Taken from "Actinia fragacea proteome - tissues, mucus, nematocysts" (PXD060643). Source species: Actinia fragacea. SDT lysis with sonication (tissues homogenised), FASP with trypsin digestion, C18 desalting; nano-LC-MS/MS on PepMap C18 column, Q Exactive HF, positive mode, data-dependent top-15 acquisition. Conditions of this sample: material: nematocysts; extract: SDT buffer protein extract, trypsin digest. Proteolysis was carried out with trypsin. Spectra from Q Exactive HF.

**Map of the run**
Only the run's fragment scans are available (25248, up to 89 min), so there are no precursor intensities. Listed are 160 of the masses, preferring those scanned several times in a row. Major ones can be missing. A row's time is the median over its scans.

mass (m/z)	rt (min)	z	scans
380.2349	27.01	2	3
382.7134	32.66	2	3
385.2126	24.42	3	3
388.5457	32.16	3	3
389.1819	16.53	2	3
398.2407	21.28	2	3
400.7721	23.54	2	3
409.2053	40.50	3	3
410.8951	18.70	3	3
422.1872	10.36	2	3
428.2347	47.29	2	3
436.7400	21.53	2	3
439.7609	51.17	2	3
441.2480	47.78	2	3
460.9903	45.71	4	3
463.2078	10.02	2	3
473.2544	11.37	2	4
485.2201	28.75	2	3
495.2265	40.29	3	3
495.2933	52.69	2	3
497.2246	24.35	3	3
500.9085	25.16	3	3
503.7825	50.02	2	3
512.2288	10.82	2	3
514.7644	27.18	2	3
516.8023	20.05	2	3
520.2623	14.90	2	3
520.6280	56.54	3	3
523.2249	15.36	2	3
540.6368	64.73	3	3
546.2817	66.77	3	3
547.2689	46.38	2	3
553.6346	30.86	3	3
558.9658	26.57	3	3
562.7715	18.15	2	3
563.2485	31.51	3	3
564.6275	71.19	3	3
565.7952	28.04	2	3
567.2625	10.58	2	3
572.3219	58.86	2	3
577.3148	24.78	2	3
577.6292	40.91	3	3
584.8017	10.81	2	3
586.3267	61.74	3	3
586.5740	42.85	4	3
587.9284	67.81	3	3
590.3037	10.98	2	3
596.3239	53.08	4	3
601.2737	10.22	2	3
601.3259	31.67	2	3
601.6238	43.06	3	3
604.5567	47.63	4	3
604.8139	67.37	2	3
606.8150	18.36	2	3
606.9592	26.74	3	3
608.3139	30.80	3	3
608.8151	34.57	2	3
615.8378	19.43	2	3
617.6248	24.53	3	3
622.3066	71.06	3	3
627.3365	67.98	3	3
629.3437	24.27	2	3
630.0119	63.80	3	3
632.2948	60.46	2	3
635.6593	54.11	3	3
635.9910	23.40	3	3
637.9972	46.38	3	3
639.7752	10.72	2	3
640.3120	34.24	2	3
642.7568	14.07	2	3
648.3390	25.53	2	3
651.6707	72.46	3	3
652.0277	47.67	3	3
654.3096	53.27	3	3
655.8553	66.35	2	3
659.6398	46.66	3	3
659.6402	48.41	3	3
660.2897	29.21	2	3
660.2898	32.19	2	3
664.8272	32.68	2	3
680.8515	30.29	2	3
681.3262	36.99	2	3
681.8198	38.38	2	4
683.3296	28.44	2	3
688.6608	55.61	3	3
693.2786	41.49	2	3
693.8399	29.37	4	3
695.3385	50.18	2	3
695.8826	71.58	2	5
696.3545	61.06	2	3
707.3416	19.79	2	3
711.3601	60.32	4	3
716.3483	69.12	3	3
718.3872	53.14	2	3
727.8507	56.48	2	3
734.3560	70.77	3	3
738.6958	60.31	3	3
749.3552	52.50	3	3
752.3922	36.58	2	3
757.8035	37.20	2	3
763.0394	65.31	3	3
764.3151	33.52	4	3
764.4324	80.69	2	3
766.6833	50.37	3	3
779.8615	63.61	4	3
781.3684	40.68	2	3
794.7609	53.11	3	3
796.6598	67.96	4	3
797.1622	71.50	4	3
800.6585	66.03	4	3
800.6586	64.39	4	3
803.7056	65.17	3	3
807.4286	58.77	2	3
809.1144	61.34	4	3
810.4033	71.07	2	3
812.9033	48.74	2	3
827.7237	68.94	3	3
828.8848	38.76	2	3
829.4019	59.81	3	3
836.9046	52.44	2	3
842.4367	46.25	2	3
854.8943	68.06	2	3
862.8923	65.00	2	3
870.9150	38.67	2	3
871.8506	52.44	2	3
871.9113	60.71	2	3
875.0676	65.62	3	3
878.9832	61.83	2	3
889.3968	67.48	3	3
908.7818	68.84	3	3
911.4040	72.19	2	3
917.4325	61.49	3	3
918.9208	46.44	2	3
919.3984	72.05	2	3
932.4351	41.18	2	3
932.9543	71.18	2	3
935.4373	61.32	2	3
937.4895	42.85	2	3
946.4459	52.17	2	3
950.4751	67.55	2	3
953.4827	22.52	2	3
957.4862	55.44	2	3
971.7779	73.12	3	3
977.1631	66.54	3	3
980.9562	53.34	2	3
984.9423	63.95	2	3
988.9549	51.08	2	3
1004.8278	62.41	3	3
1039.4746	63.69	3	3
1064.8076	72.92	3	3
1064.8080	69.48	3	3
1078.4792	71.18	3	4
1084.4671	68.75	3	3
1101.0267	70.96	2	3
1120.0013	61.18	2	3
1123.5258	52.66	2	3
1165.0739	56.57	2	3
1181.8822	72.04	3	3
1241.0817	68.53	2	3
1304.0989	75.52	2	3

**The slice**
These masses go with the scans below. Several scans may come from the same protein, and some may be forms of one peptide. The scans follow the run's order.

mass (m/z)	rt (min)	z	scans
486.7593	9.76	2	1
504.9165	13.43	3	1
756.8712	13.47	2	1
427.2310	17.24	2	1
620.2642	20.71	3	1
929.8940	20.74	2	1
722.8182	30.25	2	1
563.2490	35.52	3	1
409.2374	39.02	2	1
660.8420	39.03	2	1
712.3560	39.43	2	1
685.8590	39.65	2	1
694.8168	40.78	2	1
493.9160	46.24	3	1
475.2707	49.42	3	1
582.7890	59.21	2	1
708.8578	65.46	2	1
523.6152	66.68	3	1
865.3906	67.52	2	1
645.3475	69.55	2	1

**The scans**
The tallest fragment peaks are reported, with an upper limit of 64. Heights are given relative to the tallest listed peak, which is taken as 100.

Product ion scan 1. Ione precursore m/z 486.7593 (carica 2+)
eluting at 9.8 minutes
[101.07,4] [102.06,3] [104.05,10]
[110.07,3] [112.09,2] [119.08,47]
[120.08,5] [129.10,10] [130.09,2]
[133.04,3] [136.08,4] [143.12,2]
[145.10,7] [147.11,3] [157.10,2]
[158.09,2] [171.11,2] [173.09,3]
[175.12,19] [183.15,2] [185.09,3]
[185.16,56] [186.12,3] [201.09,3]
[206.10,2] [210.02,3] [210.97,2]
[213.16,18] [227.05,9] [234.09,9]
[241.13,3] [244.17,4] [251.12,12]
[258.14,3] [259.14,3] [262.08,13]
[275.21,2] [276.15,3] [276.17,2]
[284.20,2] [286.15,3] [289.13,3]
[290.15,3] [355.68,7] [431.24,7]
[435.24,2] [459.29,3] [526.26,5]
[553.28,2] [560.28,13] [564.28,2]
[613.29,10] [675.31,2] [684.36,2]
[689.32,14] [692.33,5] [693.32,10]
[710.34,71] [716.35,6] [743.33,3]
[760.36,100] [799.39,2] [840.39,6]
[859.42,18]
Annotation:
imm(Q)	101.07
imm(E)	102.06
imm(R-NH3)	112.09
int. VA-CO	143.12
y1-NH3	158.09
int. VA	171.11
int. AE-CO	173.09
y1	175.12
a2	185.16
int. AE	201.09
b2	213.16
b3	284.20
y2-NH3	286.15
y3	431.24
y4	560.28
y5	689.32
y6-NH3	743.33
y6	760.36
y7	859.42
Sequence: IVAEEQQR - 99%
Further peaks fit a co-eluting peptide: MFEEC[+57.0215]KK (2+, m/z 486.22): y1 147.11, y2 275.21, y3 435.24, y4 564.28, y5 693.32, y6 840.39

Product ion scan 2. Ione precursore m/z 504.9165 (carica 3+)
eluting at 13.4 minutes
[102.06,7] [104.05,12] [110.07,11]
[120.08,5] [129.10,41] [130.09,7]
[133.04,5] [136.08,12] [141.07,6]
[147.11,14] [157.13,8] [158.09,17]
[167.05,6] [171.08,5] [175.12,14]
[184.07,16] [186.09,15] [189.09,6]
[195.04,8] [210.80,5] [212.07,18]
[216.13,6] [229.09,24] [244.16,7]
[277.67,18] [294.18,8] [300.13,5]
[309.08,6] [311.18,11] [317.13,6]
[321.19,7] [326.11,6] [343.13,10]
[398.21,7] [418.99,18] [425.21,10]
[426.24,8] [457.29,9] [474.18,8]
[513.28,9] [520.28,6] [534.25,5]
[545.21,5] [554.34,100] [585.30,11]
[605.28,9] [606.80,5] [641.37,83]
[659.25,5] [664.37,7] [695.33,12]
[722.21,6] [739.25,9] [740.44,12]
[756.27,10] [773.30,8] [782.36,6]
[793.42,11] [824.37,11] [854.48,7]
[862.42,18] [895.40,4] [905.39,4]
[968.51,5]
Annotation:
imm(M)	104.05
y1-H2O	129.10
y1-NH3	130.09
y1	147.11
int. AN-CO	158.09
int. AN	186.09
b2-NH3	212.07
b2	229.09
y2	244.16
y5(2+)	277.67
int. ANN	300.13
int. PGR	311.18
int. NMA	317.13
y6(2+)	321.19
b3-NH3	326.11
b3	343.13
int. SPGR	398.21
y4	457.29
b4	474.18
y10(2+)	520.28
b5	545.21
y5	554.34
y6	641.37
b6	659.25
y7	740.44
b7-NH3	756.27
b7	773.30
y8	854.48
y9	968.51
Sequence: NNNMANNVSPGRPK - 99%

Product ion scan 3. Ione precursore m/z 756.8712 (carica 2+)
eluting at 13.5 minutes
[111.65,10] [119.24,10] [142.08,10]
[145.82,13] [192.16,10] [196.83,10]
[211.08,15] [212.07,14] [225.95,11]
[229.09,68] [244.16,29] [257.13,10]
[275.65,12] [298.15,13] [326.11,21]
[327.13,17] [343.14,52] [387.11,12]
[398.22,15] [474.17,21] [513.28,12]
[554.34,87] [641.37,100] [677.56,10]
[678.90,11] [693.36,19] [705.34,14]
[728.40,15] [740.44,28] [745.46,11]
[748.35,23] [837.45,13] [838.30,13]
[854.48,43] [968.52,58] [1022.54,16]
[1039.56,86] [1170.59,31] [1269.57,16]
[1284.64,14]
Same neutral mass as scan 2, at another charge and at about the same time. Recurring here: scan 2's b3, b4, y2, y5, y6, y7, y8 and y9.
Annotation:
b2-H2O	211.08
b2-NH3	212.07
b2	229.09
y2	244.16
b3-NH3	326.11
b3	343.14
int. SPGR	398.22
b4	474.17
y5	554.34
y6	641.37
y7	740.44
precursor-NH3(2+)	748.35
y8-NH3	837.45
y8	854.48
y9	968.52
y10-NH3	1022.54
y10	1039.56
y11	1170.59
b12	1269.57
y12	1284.64
Sequence: NNNMANNVSPGRPK - 99%

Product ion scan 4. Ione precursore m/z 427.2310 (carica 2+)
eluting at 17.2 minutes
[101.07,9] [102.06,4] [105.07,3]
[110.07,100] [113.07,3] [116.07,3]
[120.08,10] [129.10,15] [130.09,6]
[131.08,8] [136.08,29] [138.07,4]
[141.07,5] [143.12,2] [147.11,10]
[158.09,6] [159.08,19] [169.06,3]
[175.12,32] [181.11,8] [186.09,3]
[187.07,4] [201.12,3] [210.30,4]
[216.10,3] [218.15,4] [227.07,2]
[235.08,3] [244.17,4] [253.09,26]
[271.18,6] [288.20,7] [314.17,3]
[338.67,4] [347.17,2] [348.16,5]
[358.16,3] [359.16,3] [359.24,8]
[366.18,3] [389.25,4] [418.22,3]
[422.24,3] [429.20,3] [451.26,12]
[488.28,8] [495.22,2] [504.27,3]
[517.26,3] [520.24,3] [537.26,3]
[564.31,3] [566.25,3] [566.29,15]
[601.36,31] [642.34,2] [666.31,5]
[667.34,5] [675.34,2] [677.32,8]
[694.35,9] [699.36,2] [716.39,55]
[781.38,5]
Annotation:
imm(E)	102.06
imm(H)	110.07
y1-NH3	158.09
y1	175.12
b2-H2O	235.08
b2	253.09
y2-NH3	271.18
y2	288.20
int. LEA	314.17
b3-H2O	348.16
int. DLE	358.16
y3	359.24
b3	366.18
precursor-H2O(2+)	418.22
int. DLEA	429.20
y4	488.28
b4	495.22
b5	566.25
y5	601.36
y6-NH3	699.36
y6	716.39
Sequence: HDLEALR - 99%

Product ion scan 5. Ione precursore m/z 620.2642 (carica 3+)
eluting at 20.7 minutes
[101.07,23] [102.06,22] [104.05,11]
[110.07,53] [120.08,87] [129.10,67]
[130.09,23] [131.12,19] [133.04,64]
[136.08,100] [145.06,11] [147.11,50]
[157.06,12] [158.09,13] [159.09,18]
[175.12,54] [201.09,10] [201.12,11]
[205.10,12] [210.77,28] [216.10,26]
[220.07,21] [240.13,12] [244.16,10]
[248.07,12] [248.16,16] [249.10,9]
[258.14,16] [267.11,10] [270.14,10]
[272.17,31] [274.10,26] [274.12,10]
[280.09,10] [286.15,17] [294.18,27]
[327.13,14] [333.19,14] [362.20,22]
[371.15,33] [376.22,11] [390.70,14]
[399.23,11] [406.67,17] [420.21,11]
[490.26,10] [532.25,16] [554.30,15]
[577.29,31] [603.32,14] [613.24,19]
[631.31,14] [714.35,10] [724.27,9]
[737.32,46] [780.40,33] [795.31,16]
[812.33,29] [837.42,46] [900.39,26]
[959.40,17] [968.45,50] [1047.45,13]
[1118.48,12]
Annotation:
imm(Q)	101.07
imm(E)	102.06
imm(H)	110.07
imm(F)	120.08
y1-H2O	129.10
y1-NH3	130.09
a1	133.04
imm(Y)	136.08
y1	147.11
int. SQ	216.10
a2	220.07
b2	248.07
int. EH-H2O	249.10
y2-NH3	258.14
int. EH	267.11
y3	362.20
b6(2+)	371.15
b7(2+)	406.67
y4	490.26
y5	577.29
b5	613.24
b6-NH3	724.27
y6	737.32
b7-NH3	795.31
b7	812.33
y7	900.39
b8	959.40
y8	1047.45
y9	1118.48
Sequence: C[+57.0215]SVEHQAFYC[+57.0215]SQSQK - 99%

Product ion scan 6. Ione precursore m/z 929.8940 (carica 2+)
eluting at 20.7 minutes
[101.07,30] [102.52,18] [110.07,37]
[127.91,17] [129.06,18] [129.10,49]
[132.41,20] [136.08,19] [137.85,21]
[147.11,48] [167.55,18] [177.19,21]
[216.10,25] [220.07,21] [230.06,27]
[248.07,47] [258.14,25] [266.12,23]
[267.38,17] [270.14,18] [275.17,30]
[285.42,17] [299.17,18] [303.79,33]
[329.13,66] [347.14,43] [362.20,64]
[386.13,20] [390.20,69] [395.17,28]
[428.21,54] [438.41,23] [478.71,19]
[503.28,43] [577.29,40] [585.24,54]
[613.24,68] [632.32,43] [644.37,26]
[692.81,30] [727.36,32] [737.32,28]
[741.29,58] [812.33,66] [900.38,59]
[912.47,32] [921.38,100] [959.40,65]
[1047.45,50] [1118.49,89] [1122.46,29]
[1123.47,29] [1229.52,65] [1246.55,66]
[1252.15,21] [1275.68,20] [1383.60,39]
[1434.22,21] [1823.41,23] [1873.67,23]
The same neutral mass as scan 5, at another charge and at about the same time. Recurring here: scan 5's b8, y1, y3, y5, y6, y7, y8 and y9.
Annotation:
imm(Q)	101.07
imm(H)	110.07
y1-H2O	129.10
imm(Y)	136.08
y1	147.11
int. SQ	216.10
a2	220.07
b2-H2O	230.06
b2	248.07
y2-NH3	258.14
int. HQ	266.12
y2	275.17
b3-H2O	329.13
b3	347.14
y3	362.20
int. EHQ	395.17
y5	577.29
a5	585.24
b5	613.24
y6	737.32
b6	741.29
b7	812.33
y7	900.38
precursor-NH3(2+)	921.38
b8	959.40
y8	1047.45
y9	1118.49
b9	1122.46
b9 M+1	1123.47
y10-NH3	1229.52
y10	1246.55
y11	1383.60
Sequence: C[+57.0215]SVEHQAFYC[+57.0215]SQSQK - 99%

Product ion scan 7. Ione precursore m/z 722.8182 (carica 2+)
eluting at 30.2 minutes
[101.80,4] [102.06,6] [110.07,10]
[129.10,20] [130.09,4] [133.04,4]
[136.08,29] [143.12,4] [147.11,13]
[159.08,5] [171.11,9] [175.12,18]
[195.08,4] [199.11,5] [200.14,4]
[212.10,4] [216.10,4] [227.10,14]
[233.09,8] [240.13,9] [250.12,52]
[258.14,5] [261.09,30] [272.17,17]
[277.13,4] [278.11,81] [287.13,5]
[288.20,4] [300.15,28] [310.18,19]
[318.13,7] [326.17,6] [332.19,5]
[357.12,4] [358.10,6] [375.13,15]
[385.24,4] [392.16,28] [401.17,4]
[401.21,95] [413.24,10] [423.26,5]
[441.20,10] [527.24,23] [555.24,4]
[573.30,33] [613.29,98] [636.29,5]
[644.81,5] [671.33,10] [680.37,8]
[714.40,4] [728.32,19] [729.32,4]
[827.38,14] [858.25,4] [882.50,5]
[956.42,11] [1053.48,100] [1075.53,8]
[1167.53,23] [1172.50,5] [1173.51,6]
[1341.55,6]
Annotation:
imm(E)	102.06
imm(Y)	136.08
y1	175.12
int. PE-CO	199.11
int. NP	212.10
int. PE	227.10
a2	250.12
b2-NH3	261.09
b2	278.11
y2-NH3	287.13
int. PEV	326.17
b3-NH3	375.13
b3	392.16
y3	401.21
int. PEVD	441.20
y9(2+)	527.24
y5	613.29
y6	728.32
y7	827.38
y8	956.42
y9	1053.48
y10	1167.53
Sequence: NYNPEVDPDPER - 99%

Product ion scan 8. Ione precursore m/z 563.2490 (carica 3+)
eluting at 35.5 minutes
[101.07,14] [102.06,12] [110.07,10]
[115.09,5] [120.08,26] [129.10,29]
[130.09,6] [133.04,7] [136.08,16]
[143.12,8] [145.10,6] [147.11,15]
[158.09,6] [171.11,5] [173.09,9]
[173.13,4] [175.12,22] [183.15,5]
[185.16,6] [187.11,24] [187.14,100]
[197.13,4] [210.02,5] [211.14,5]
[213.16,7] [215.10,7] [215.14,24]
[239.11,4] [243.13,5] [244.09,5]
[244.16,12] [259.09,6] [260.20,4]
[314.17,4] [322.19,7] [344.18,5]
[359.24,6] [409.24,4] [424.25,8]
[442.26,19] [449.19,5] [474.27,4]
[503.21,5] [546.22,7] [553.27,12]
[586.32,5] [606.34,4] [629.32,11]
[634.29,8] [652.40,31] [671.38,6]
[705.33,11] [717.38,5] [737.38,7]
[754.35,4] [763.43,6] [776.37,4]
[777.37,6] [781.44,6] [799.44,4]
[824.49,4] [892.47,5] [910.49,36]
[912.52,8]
Annotation: no assignments
Sequence: unidentified
A peptide near this m/z would explain some peaks: THGVSAINEAAC[+57.0215]DIAR (3+, m/z 562.28): y1 175.12, b2 239.11, y3 359.24, y4 474.27, b6 553.27, y5 634.29, y6 705.33, y7 776.37

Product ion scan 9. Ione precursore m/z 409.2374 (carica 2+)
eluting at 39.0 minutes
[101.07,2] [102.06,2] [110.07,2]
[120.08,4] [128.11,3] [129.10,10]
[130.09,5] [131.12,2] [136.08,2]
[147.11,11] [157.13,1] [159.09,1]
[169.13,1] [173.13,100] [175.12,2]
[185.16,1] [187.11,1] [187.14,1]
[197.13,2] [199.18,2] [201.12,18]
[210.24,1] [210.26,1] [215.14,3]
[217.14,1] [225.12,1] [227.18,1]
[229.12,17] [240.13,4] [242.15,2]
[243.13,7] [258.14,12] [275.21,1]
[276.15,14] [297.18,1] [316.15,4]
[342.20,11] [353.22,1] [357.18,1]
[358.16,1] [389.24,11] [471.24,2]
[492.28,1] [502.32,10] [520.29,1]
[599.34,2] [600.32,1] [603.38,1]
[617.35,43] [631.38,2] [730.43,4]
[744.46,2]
Annotation:
imm(E)	102.06
y1-H2O	129.10
y1-NH3	130.09
y1	147.11
a2	173.13
int. LL-CO	199.18
b2	201.12
int. LE-CO	215.14
int. LE-H2O	225.12
int. LL	227.18
int. LD	229.12
int. LE	243.13
y2-H2O	258.14
y2	276.15
b3	316.15
int. LDL	342.20
y3	389.24
int. DLLE	471.24
y4	502.32
y5-H2O	599.34
y5-NH3	600.32
y5	617.35
y6	730.43
Sequence: SLDLLEK - 99%

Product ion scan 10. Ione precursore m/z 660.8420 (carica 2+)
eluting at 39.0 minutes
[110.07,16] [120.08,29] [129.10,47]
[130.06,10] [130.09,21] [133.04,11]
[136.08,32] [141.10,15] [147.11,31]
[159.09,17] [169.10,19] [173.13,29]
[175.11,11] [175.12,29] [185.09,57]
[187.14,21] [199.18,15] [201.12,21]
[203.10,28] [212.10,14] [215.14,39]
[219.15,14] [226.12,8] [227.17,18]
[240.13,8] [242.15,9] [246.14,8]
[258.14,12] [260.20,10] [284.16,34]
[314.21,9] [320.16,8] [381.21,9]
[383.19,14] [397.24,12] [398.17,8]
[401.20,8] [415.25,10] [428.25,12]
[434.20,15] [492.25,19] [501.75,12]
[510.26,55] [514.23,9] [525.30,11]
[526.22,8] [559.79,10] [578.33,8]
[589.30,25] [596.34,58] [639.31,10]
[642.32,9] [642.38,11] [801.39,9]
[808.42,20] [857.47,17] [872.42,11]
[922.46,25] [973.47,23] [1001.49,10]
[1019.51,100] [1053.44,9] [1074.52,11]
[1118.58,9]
Annotation:
imm(F)	120.08
y1-H2O	129.10
y1-NH3	130.09
y1	147.11
a2	175.11
b2-H2O	185.09
b2	203.10
b3-H2O	284.16
y3	381.21
int. PNGE	398.17
y9-NH3(2+)	501.75
y9(2+)	510.26
int. PNGEQ	526.22
y10(2+)	559.79
int. PNGEQL	639.31
y7	808.42
y8	922.46
y9-H2O	1001.49
y9	1019.51
y10	1118.58
Sequence: TTVPNGEQLSFK - 99%

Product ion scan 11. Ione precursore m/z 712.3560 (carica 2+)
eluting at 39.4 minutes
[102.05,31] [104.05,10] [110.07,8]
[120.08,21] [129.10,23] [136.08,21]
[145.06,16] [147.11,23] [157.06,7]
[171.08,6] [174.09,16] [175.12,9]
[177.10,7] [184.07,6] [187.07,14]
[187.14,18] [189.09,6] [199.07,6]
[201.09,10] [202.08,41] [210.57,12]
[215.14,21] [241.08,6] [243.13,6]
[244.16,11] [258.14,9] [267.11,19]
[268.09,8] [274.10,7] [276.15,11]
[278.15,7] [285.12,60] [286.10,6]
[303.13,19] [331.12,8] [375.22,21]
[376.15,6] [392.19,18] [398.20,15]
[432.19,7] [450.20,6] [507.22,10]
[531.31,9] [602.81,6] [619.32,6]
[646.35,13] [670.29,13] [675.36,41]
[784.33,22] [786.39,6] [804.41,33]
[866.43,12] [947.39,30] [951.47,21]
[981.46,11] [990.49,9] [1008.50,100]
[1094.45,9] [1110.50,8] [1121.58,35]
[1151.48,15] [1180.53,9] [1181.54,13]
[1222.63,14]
Annotation: no assignments
Sequence: unknown

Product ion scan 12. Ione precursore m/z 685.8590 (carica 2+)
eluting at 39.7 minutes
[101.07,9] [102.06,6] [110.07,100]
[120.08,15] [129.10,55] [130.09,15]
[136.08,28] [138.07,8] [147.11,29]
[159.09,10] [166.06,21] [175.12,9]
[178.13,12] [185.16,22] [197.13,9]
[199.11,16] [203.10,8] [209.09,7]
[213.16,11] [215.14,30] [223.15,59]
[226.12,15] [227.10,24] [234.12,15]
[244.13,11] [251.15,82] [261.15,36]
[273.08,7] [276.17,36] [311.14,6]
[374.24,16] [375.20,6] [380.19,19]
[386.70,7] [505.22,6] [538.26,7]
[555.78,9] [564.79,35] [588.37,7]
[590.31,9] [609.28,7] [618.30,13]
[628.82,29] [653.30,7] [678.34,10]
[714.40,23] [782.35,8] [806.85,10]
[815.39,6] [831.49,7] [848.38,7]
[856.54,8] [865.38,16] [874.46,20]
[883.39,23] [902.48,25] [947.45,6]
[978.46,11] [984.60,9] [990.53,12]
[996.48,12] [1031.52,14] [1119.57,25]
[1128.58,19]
Annotation:
a1	102.06
y1-H2O	129.10
y1-NH3	130.09
y1	147.11
a2	215.14
y10-H2O(2+)	555.78
y10(2+)	564.79
y6	714.40
y8	902.48
b9	996.48
y9	1031.52
y10	1128.58
Sequence: EIPESTPIEEVK - 95%

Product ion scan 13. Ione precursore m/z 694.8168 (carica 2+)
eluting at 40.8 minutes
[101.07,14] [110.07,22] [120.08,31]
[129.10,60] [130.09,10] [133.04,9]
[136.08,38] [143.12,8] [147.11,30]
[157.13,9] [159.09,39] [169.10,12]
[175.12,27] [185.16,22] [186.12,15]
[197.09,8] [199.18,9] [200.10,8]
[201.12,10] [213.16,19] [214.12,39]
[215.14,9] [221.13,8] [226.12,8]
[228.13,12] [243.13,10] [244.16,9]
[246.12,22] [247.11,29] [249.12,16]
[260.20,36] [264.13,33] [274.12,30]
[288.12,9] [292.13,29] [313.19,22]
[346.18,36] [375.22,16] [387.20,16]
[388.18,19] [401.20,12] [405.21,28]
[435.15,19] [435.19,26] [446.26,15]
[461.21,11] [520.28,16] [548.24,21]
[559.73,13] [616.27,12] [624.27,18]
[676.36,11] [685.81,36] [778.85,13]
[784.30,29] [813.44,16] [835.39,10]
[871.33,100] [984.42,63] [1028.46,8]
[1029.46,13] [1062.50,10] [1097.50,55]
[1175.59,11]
Annotation:
a1	101.07
imm(C(cam))	133.04
imm(Y)	136.08
y1	175.12
int. LS	201.12
a2	264.13
b2-H2O	274.12
b2	292.13
y3	346.18
b3-H2O	387.20
b3-NH3	388.18
b3	405.21
y4	461.21
y5	624.27
precursor-H2O(2+)	685.81
y6	784.30
y7	871.33
y8	984.42
y9	1097.50
Sequence: QYLLSC[+57.0215]YDNGR - 99%

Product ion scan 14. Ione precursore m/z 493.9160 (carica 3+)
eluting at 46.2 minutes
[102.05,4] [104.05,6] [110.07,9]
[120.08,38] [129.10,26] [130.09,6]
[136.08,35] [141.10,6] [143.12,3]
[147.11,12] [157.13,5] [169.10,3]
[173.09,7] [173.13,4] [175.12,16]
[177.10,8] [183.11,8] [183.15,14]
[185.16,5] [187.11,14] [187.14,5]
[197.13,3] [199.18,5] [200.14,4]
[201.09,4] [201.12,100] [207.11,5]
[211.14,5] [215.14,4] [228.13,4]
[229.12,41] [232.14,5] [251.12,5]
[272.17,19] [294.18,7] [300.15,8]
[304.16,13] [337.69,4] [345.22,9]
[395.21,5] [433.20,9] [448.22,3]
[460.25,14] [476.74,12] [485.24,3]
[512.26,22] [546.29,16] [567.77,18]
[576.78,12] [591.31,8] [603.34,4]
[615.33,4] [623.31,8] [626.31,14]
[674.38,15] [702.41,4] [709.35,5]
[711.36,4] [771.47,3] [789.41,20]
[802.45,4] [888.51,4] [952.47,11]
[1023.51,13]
Annotation:
imm(E)	102.05
imm(Y)	136.08
int. EA-CO	173.09
y1	175.12
int. EA	201.09
a2	201.12
b2	229.12
int. VEA	300.15
y2	304.16
y5(2+)	337.69
y6(2+)	395.21
y3	433.20
y7(2+)	476.74
y8(2+)	512.26
y4	546.29
y9-H2O(2+)	567.77
y9(2+)	576.78
y10(2+)	626.31
y5	674.38
y6	789.41
y7	952.47
y8	1023.51
Sequence: DLVEAYDKIEER - 99%

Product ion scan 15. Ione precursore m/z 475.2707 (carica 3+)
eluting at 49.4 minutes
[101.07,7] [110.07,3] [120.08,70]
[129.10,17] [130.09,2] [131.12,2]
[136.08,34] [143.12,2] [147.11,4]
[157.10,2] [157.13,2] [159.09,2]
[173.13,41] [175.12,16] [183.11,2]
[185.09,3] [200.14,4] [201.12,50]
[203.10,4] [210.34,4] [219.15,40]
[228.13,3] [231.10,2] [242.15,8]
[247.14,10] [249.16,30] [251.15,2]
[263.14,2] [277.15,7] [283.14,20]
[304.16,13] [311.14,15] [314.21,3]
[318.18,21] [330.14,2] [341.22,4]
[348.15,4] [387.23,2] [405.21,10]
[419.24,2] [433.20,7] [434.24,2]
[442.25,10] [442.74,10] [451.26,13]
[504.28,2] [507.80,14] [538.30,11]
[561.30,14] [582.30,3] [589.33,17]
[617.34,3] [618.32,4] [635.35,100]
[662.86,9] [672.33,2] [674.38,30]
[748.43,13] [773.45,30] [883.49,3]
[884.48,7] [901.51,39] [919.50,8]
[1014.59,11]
Annotation:
imm(Q)	101.07
imm(F)	120.08
imm(Y)	136.08
y1	175.12
int. QV-CO	200.14
a2	219.15
int. QV	228.13
int. IQ	242.15
b2	247.14
int. YI-CO	249.16
int. YI	277.15
int. FY-CO	283.14
y2	304.16
int. FY	311.14
int. IQV	341.22
y6(2+)	387.23
int. YIQ	405.21
y3	433.20
y7-H2O(2+)	442.25
y7-NH3(2+)	442.74
y7(2+)	451.26
int. YIQV	504.28
y8(2+)	507.80
y4	561.30
y9(2+)	589.33
y10(2+)	662.86
y5	674.38
y6	773.45
y7-H2O	883.49
y7-NH3	884.48
y7	901.51
y8	1014.59
Sequence: VFYIQVLKEER - 99%

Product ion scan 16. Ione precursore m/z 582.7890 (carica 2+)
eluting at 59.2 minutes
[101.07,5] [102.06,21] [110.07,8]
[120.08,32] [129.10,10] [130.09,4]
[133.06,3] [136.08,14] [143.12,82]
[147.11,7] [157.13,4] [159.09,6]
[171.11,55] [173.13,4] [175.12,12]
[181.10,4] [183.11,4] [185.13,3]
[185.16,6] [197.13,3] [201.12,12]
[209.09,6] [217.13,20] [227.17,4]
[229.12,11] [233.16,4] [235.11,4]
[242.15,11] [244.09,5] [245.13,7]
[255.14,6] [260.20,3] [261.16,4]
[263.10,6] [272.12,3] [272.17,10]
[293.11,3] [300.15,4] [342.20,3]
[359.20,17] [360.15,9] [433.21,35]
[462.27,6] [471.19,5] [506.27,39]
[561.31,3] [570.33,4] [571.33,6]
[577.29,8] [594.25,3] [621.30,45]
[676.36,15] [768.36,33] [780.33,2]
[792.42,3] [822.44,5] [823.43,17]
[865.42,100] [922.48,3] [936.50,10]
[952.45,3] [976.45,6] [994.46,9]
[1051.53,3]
Annotation:
imm(E)	102.06
imm(F)	120.08
a2	143.12
b2	171.11
y1	175.12
int. PF-CO	217.13
int. FS	235.11
int. PF	245.13
y2-NH3	255.14
int. FD	263.10
y2	272.17
b3	300.15
y3	359.20
int. PFD	360.15
y7(2+)	433.21
y4	506.27
int. PFDFS	594.25
y5	621.30
y6	768.36
y7	865.42
y8-H2O	976.45
y8	994.46
Sequence: GLEPFDFSPR - 99%

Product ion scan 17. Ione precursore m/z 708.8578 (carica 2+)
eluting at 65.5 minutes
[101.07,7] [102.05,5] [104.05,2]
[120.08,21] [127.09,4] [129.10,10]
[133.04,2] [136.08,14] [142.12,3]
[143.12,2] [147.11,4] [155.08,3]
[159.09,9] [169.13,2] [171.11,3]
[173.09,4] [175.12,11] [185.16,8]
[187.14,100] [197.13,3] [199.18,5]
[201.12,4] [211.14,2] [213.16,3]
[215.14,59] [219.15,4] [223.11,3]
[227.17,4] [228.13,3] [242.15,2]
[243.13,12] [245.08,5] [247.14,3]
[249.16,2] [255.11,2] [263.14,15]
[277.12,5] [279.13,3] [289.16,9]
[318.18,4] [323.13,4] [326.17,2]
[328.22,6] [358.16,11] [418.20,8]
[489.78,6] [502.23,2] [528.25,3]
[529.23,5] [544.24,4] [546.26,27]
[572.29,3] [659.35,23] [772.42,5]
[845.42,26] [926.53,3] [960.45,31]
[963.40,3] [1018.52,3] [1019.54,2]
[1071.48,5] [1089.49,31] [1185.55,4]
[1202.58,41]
Annotation:
imm(Q)	101.07
imm(E)	102.05
imm(W)	159.09
y1	175.12
a2	187.14
b2-H2O	197.13
int. IL-CO	199.18
b2	215.14
int. IL	227.17
int. IQ	242.15
int. LE	243.13
int. ED	245.08
y2	289.16
b3	328.22
int. LED	358.16
y3	418.20
y4-H2O	528.25
y4-NH3	529.23
int. LEDW	544.24
y4	546.26
b5	572.29
y5	659.35
y6	845.42
y7	960.45
y8-H2O	1071.48
y8	1089.49
y9-NH3	1185.55
y9	1202.58
Sequence: TILEDWIQENR - 99%

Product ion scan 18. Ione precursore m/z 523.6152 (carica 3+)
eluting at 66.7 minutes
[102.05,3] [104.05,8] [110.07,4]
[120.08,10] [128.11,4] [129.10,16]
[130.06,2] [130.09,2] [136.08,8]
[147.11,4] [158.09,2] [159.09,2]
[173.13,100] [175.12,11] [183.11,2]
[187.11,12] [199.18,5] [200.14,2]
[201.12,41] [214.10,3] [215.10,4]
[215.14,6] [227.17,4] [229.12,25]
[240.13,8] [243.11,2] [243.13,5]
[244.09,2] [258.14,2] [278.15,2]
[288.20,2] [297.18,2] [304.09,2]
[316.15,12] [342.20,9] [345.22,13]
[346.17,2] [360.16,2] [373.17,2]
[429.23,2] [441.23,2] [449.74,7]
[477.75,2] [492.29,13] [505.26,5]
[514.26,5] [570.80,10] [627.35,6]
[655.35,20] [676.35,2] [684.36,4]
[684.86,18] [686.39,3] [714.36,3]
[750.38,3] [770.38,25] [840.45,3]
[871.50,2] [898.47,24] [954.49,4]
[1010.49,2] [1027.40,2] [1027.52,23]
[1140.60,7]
Compared with scan 9, the neutral mass is about 751.36 Da heavier. Recurring here: that scan's b2 and b3. Moved by the same mass: scan 9's y1 to 898.47 (y7 here), y2 to 1027.52 (y8 here), y3 to 1140.60 (y9 here).
Annotation:
imm(E)	102.05
imm(F)	120.08
imm(Y)	136.08
y1-NH3	158.09
a2	173.13
y1	175.12
b2-H2O	183.11
int. LL-CO	199.18
b2	201.12
int. LE-CO	215.14
int. LL	227.17
int. LD	229.12
int. EK-H2O	240.13
int. LE	243.13
int. EK	258.14
y2	288.20
b3	316.15
int. LDL	342.20
y3	345.22
int. EKD	373.17
b4	429.23
y7-NH3(2+)	441.23
y7(2+)	449.74
y4	492.29
y8-H2O(2+)	505.26
y8(2+)	514.26
y9(2+)	570.80
y10(2+)	627.35
y5	655.35
y11-NH3(2+)	676.35
y11(2+)	684.86
y6	770.38
y7	898.47
y8-NH3	1010.49
y8	1027.52
y9	1140.60
Sequence: SLDLLEKDYFGLR - 99%

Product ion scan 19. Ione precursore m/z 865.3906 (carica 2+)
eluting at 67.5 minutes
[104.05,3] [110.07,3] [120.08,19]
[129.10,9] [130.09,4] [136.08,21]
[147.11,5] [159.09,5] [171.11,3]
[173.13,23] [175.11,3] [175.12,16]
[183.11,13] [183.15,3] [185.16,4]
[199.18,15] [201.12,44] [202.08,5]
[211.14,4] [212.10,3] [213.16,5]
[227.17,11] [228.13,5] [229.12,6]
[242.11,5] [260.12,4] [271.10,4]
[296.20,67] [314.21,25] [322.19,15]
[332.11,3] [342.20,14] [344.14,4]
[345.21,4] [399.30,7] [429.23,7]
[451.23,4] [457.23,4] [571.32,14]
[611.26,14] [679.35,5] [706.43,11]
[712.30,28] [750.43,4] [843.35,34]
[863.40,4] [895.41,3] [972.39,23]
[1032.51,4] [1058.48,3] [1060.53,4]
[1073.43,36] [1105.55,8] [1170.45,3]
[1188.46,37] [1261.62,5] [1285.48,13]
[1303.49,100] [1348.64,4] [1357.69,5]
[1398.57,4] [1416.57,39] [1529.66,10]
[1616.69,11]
Annotation:
imm(M)	104.05
imm(F)	120.08
a2	173.13
y1	175.12
b2-H2O	183.11
int. LL-CO	199.18
b2	201.12
int. LL	227.17
int. LD	229.12
b3-H2O	296.20
b3	314.21
y2	322.19
int. DDT	332.11
int. LLD	342.20
int. LDD	344.14
int. SLLD	429.23
y3	451.23
int. LLDD	457.23
y4	611.26
y5	712.30
y6	843.35
y7	972.39
y8	1073.43
y9-H2O	1170.45
y9	1188.46
y10-H2O	1285.48
y10	1303.49
y11-H2O	1398.57
y11	1416.57
y12	1529.66
y13	1616.69
Sequence: ISLLDDTEMTC[+57.0215]EFR - 99%

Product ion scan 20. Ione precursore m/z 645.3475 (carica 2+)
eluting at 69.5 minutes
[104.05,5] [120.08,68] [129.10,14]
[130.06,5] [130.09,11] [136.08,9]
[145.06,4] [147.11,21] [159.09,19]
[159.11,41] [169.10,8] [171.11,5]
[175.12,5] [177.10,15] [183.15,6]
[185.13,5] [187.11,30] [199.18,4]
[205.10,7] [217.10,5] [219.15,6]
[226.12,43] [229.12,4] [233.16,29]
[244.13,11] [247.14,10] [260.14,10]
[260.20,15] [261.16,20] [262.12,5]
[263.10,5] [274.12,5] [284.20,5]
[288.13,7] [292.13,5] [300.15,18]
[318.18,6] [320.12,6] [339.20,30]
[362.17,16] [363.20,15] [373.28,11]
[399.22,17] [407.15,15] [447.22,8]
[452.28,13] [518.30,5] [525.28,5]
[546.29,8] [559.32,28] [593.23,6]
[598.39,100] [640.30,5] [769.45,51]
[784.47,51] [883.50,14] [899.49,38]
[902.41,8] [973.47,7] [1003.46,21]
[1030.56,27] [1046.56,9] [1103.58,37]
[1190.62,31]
Annotation:
imm(F)	120.08
y1-H2O	129.10
y1-NH3	130.09
int. SG	145.06
y1	147.11
imm(W)	159.09
a2	159.11
b2-H2O	169.10
int. GF-CO	177.10
b2	187.11
int. GF	205.10
b3-H2O	226.12
b3	244.13
y2	260.20
int. FD	263.10
int. SGF-H2O	274.12
int. SGF	292.13
int. GFD	320.12
int. PQI	339.20
y3	373.28
int. SGFD	407.15
int. PQII	452.28
int. WPQI	525.28
y5	598.39
y6	784.47
y7	899.49
y8	1046.56
y9	1103.58
y10	1190.62
Sequence: VSGFDWPQIIK - 99%

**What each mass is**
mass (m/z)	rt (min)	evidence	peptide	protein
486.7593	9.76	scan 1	IVAEEQQR	Guanylate-binding protein 4-like (A0A6P8JBE5)
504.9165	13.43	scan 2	NNNMANNVSPGRPK	FERM domain-containing protein 5-like (A0A6P8HMN5)
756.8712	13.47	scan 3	NNNMANNVSPGRPK	FERM domain-containing protein 5-like (A0A6P8HMN5)
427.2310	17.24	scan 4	HDLEALR	Tyrosine-protein kinase receptor (A0A6P8HTK6)
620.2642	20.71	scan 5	C[+57.0215]SVEHQAFYC[+57.0215]SQSQK	FERM domain-containing protein 5-like (A0A6P8HMN5)
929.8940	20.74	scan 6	C[+57.0215]SVEHQAFYC[+57.0215]SQSQK	FERM domain-containing protein 5-like (A0A6P8HMN5)
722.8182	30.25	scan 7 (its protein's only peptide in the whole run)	NYNPEVDPDPER	Signal recognition particle subunit SRP72 (A0A6P8H8Y4) (rests on one peptide)
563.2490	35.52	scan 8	unassigned	-
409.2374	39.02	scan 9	SLDLLEK	FERM domain-containing protein 5-like (A0A6P8HMN5)
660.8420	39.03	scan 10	TTVPNGEQLSFK	Tyrosine-protein kinase receptor (A0A6P8HTK6)
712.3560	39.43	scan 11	unassigned	-
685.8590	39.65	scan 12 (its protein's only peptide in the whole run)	EIPESTPIEEVK	La-related protein 4B-like isoform X1 (A0A6P8IPR5) (rests on one peptide)
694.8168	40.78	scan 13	QYLLSC[+57.0215]YDNGR	Tyrosine-protein kinase receptor (A0A6P8HTK6)
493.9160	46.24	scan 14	DLVEAYDKIEER	Guanylate-binding protein 4-like (A0A6P8JBE5)
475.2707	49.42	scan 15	VFYIQVLKEER	FERM domain-containing protein 5-like (A0A6P8HMN5)
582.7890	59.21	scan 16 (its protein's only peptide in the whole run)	GLEPFDFSPR	UPF0587 protein v1g245604-like (A0A6P8INC1) (rests on one peptide)
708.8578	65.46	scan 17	TILEDWIQENR	Guanylate-binding protein 4-like (A0A6P8JBE5)
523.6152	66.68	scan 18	SLDLLEKDYFGLR	FERM domain-containing protein 5-like (A0A6P8HMN5)
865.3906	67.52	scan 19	ISLLDDTEMTC[+57.0215]EFR	FERM domain-containing protein 5-like (A0A6P8HMN5)
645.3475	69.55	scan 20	VSGFDWPQIIK	FERM domain-containing protein 5-like (A0A6P8HMN5)

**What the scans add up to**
- Scans 1, 14 and 17: 3 peptides of Guanylate-binding protein 4-like (LOC116308678, A0A6P8JBE5, Actinia tenebrosa). These scans cover residues 410-420, 458-469 and 521-528 of its 662 residues.
- Scans 2, 3, 5, 6, 9, 15, 18, 19 and 20: 7 peptides of FERM domain-containing protein 5-like (LOC116294208, A0A6P8HMN5, Actinia tenebrosa). These scans cover residues 18-31, 46-58, 235-245, 252-262, 282-296 and 426-439 of its 505 residues.
- Scans 4, 10 and 13: 3 peptides of Tyrosine-protein kinase receptor (LOC116295015, A0A6P8HTK6, Actinia tenebrosa). These scans cover residues 548-559, 769-775 and 860-870 of its 1040 residues.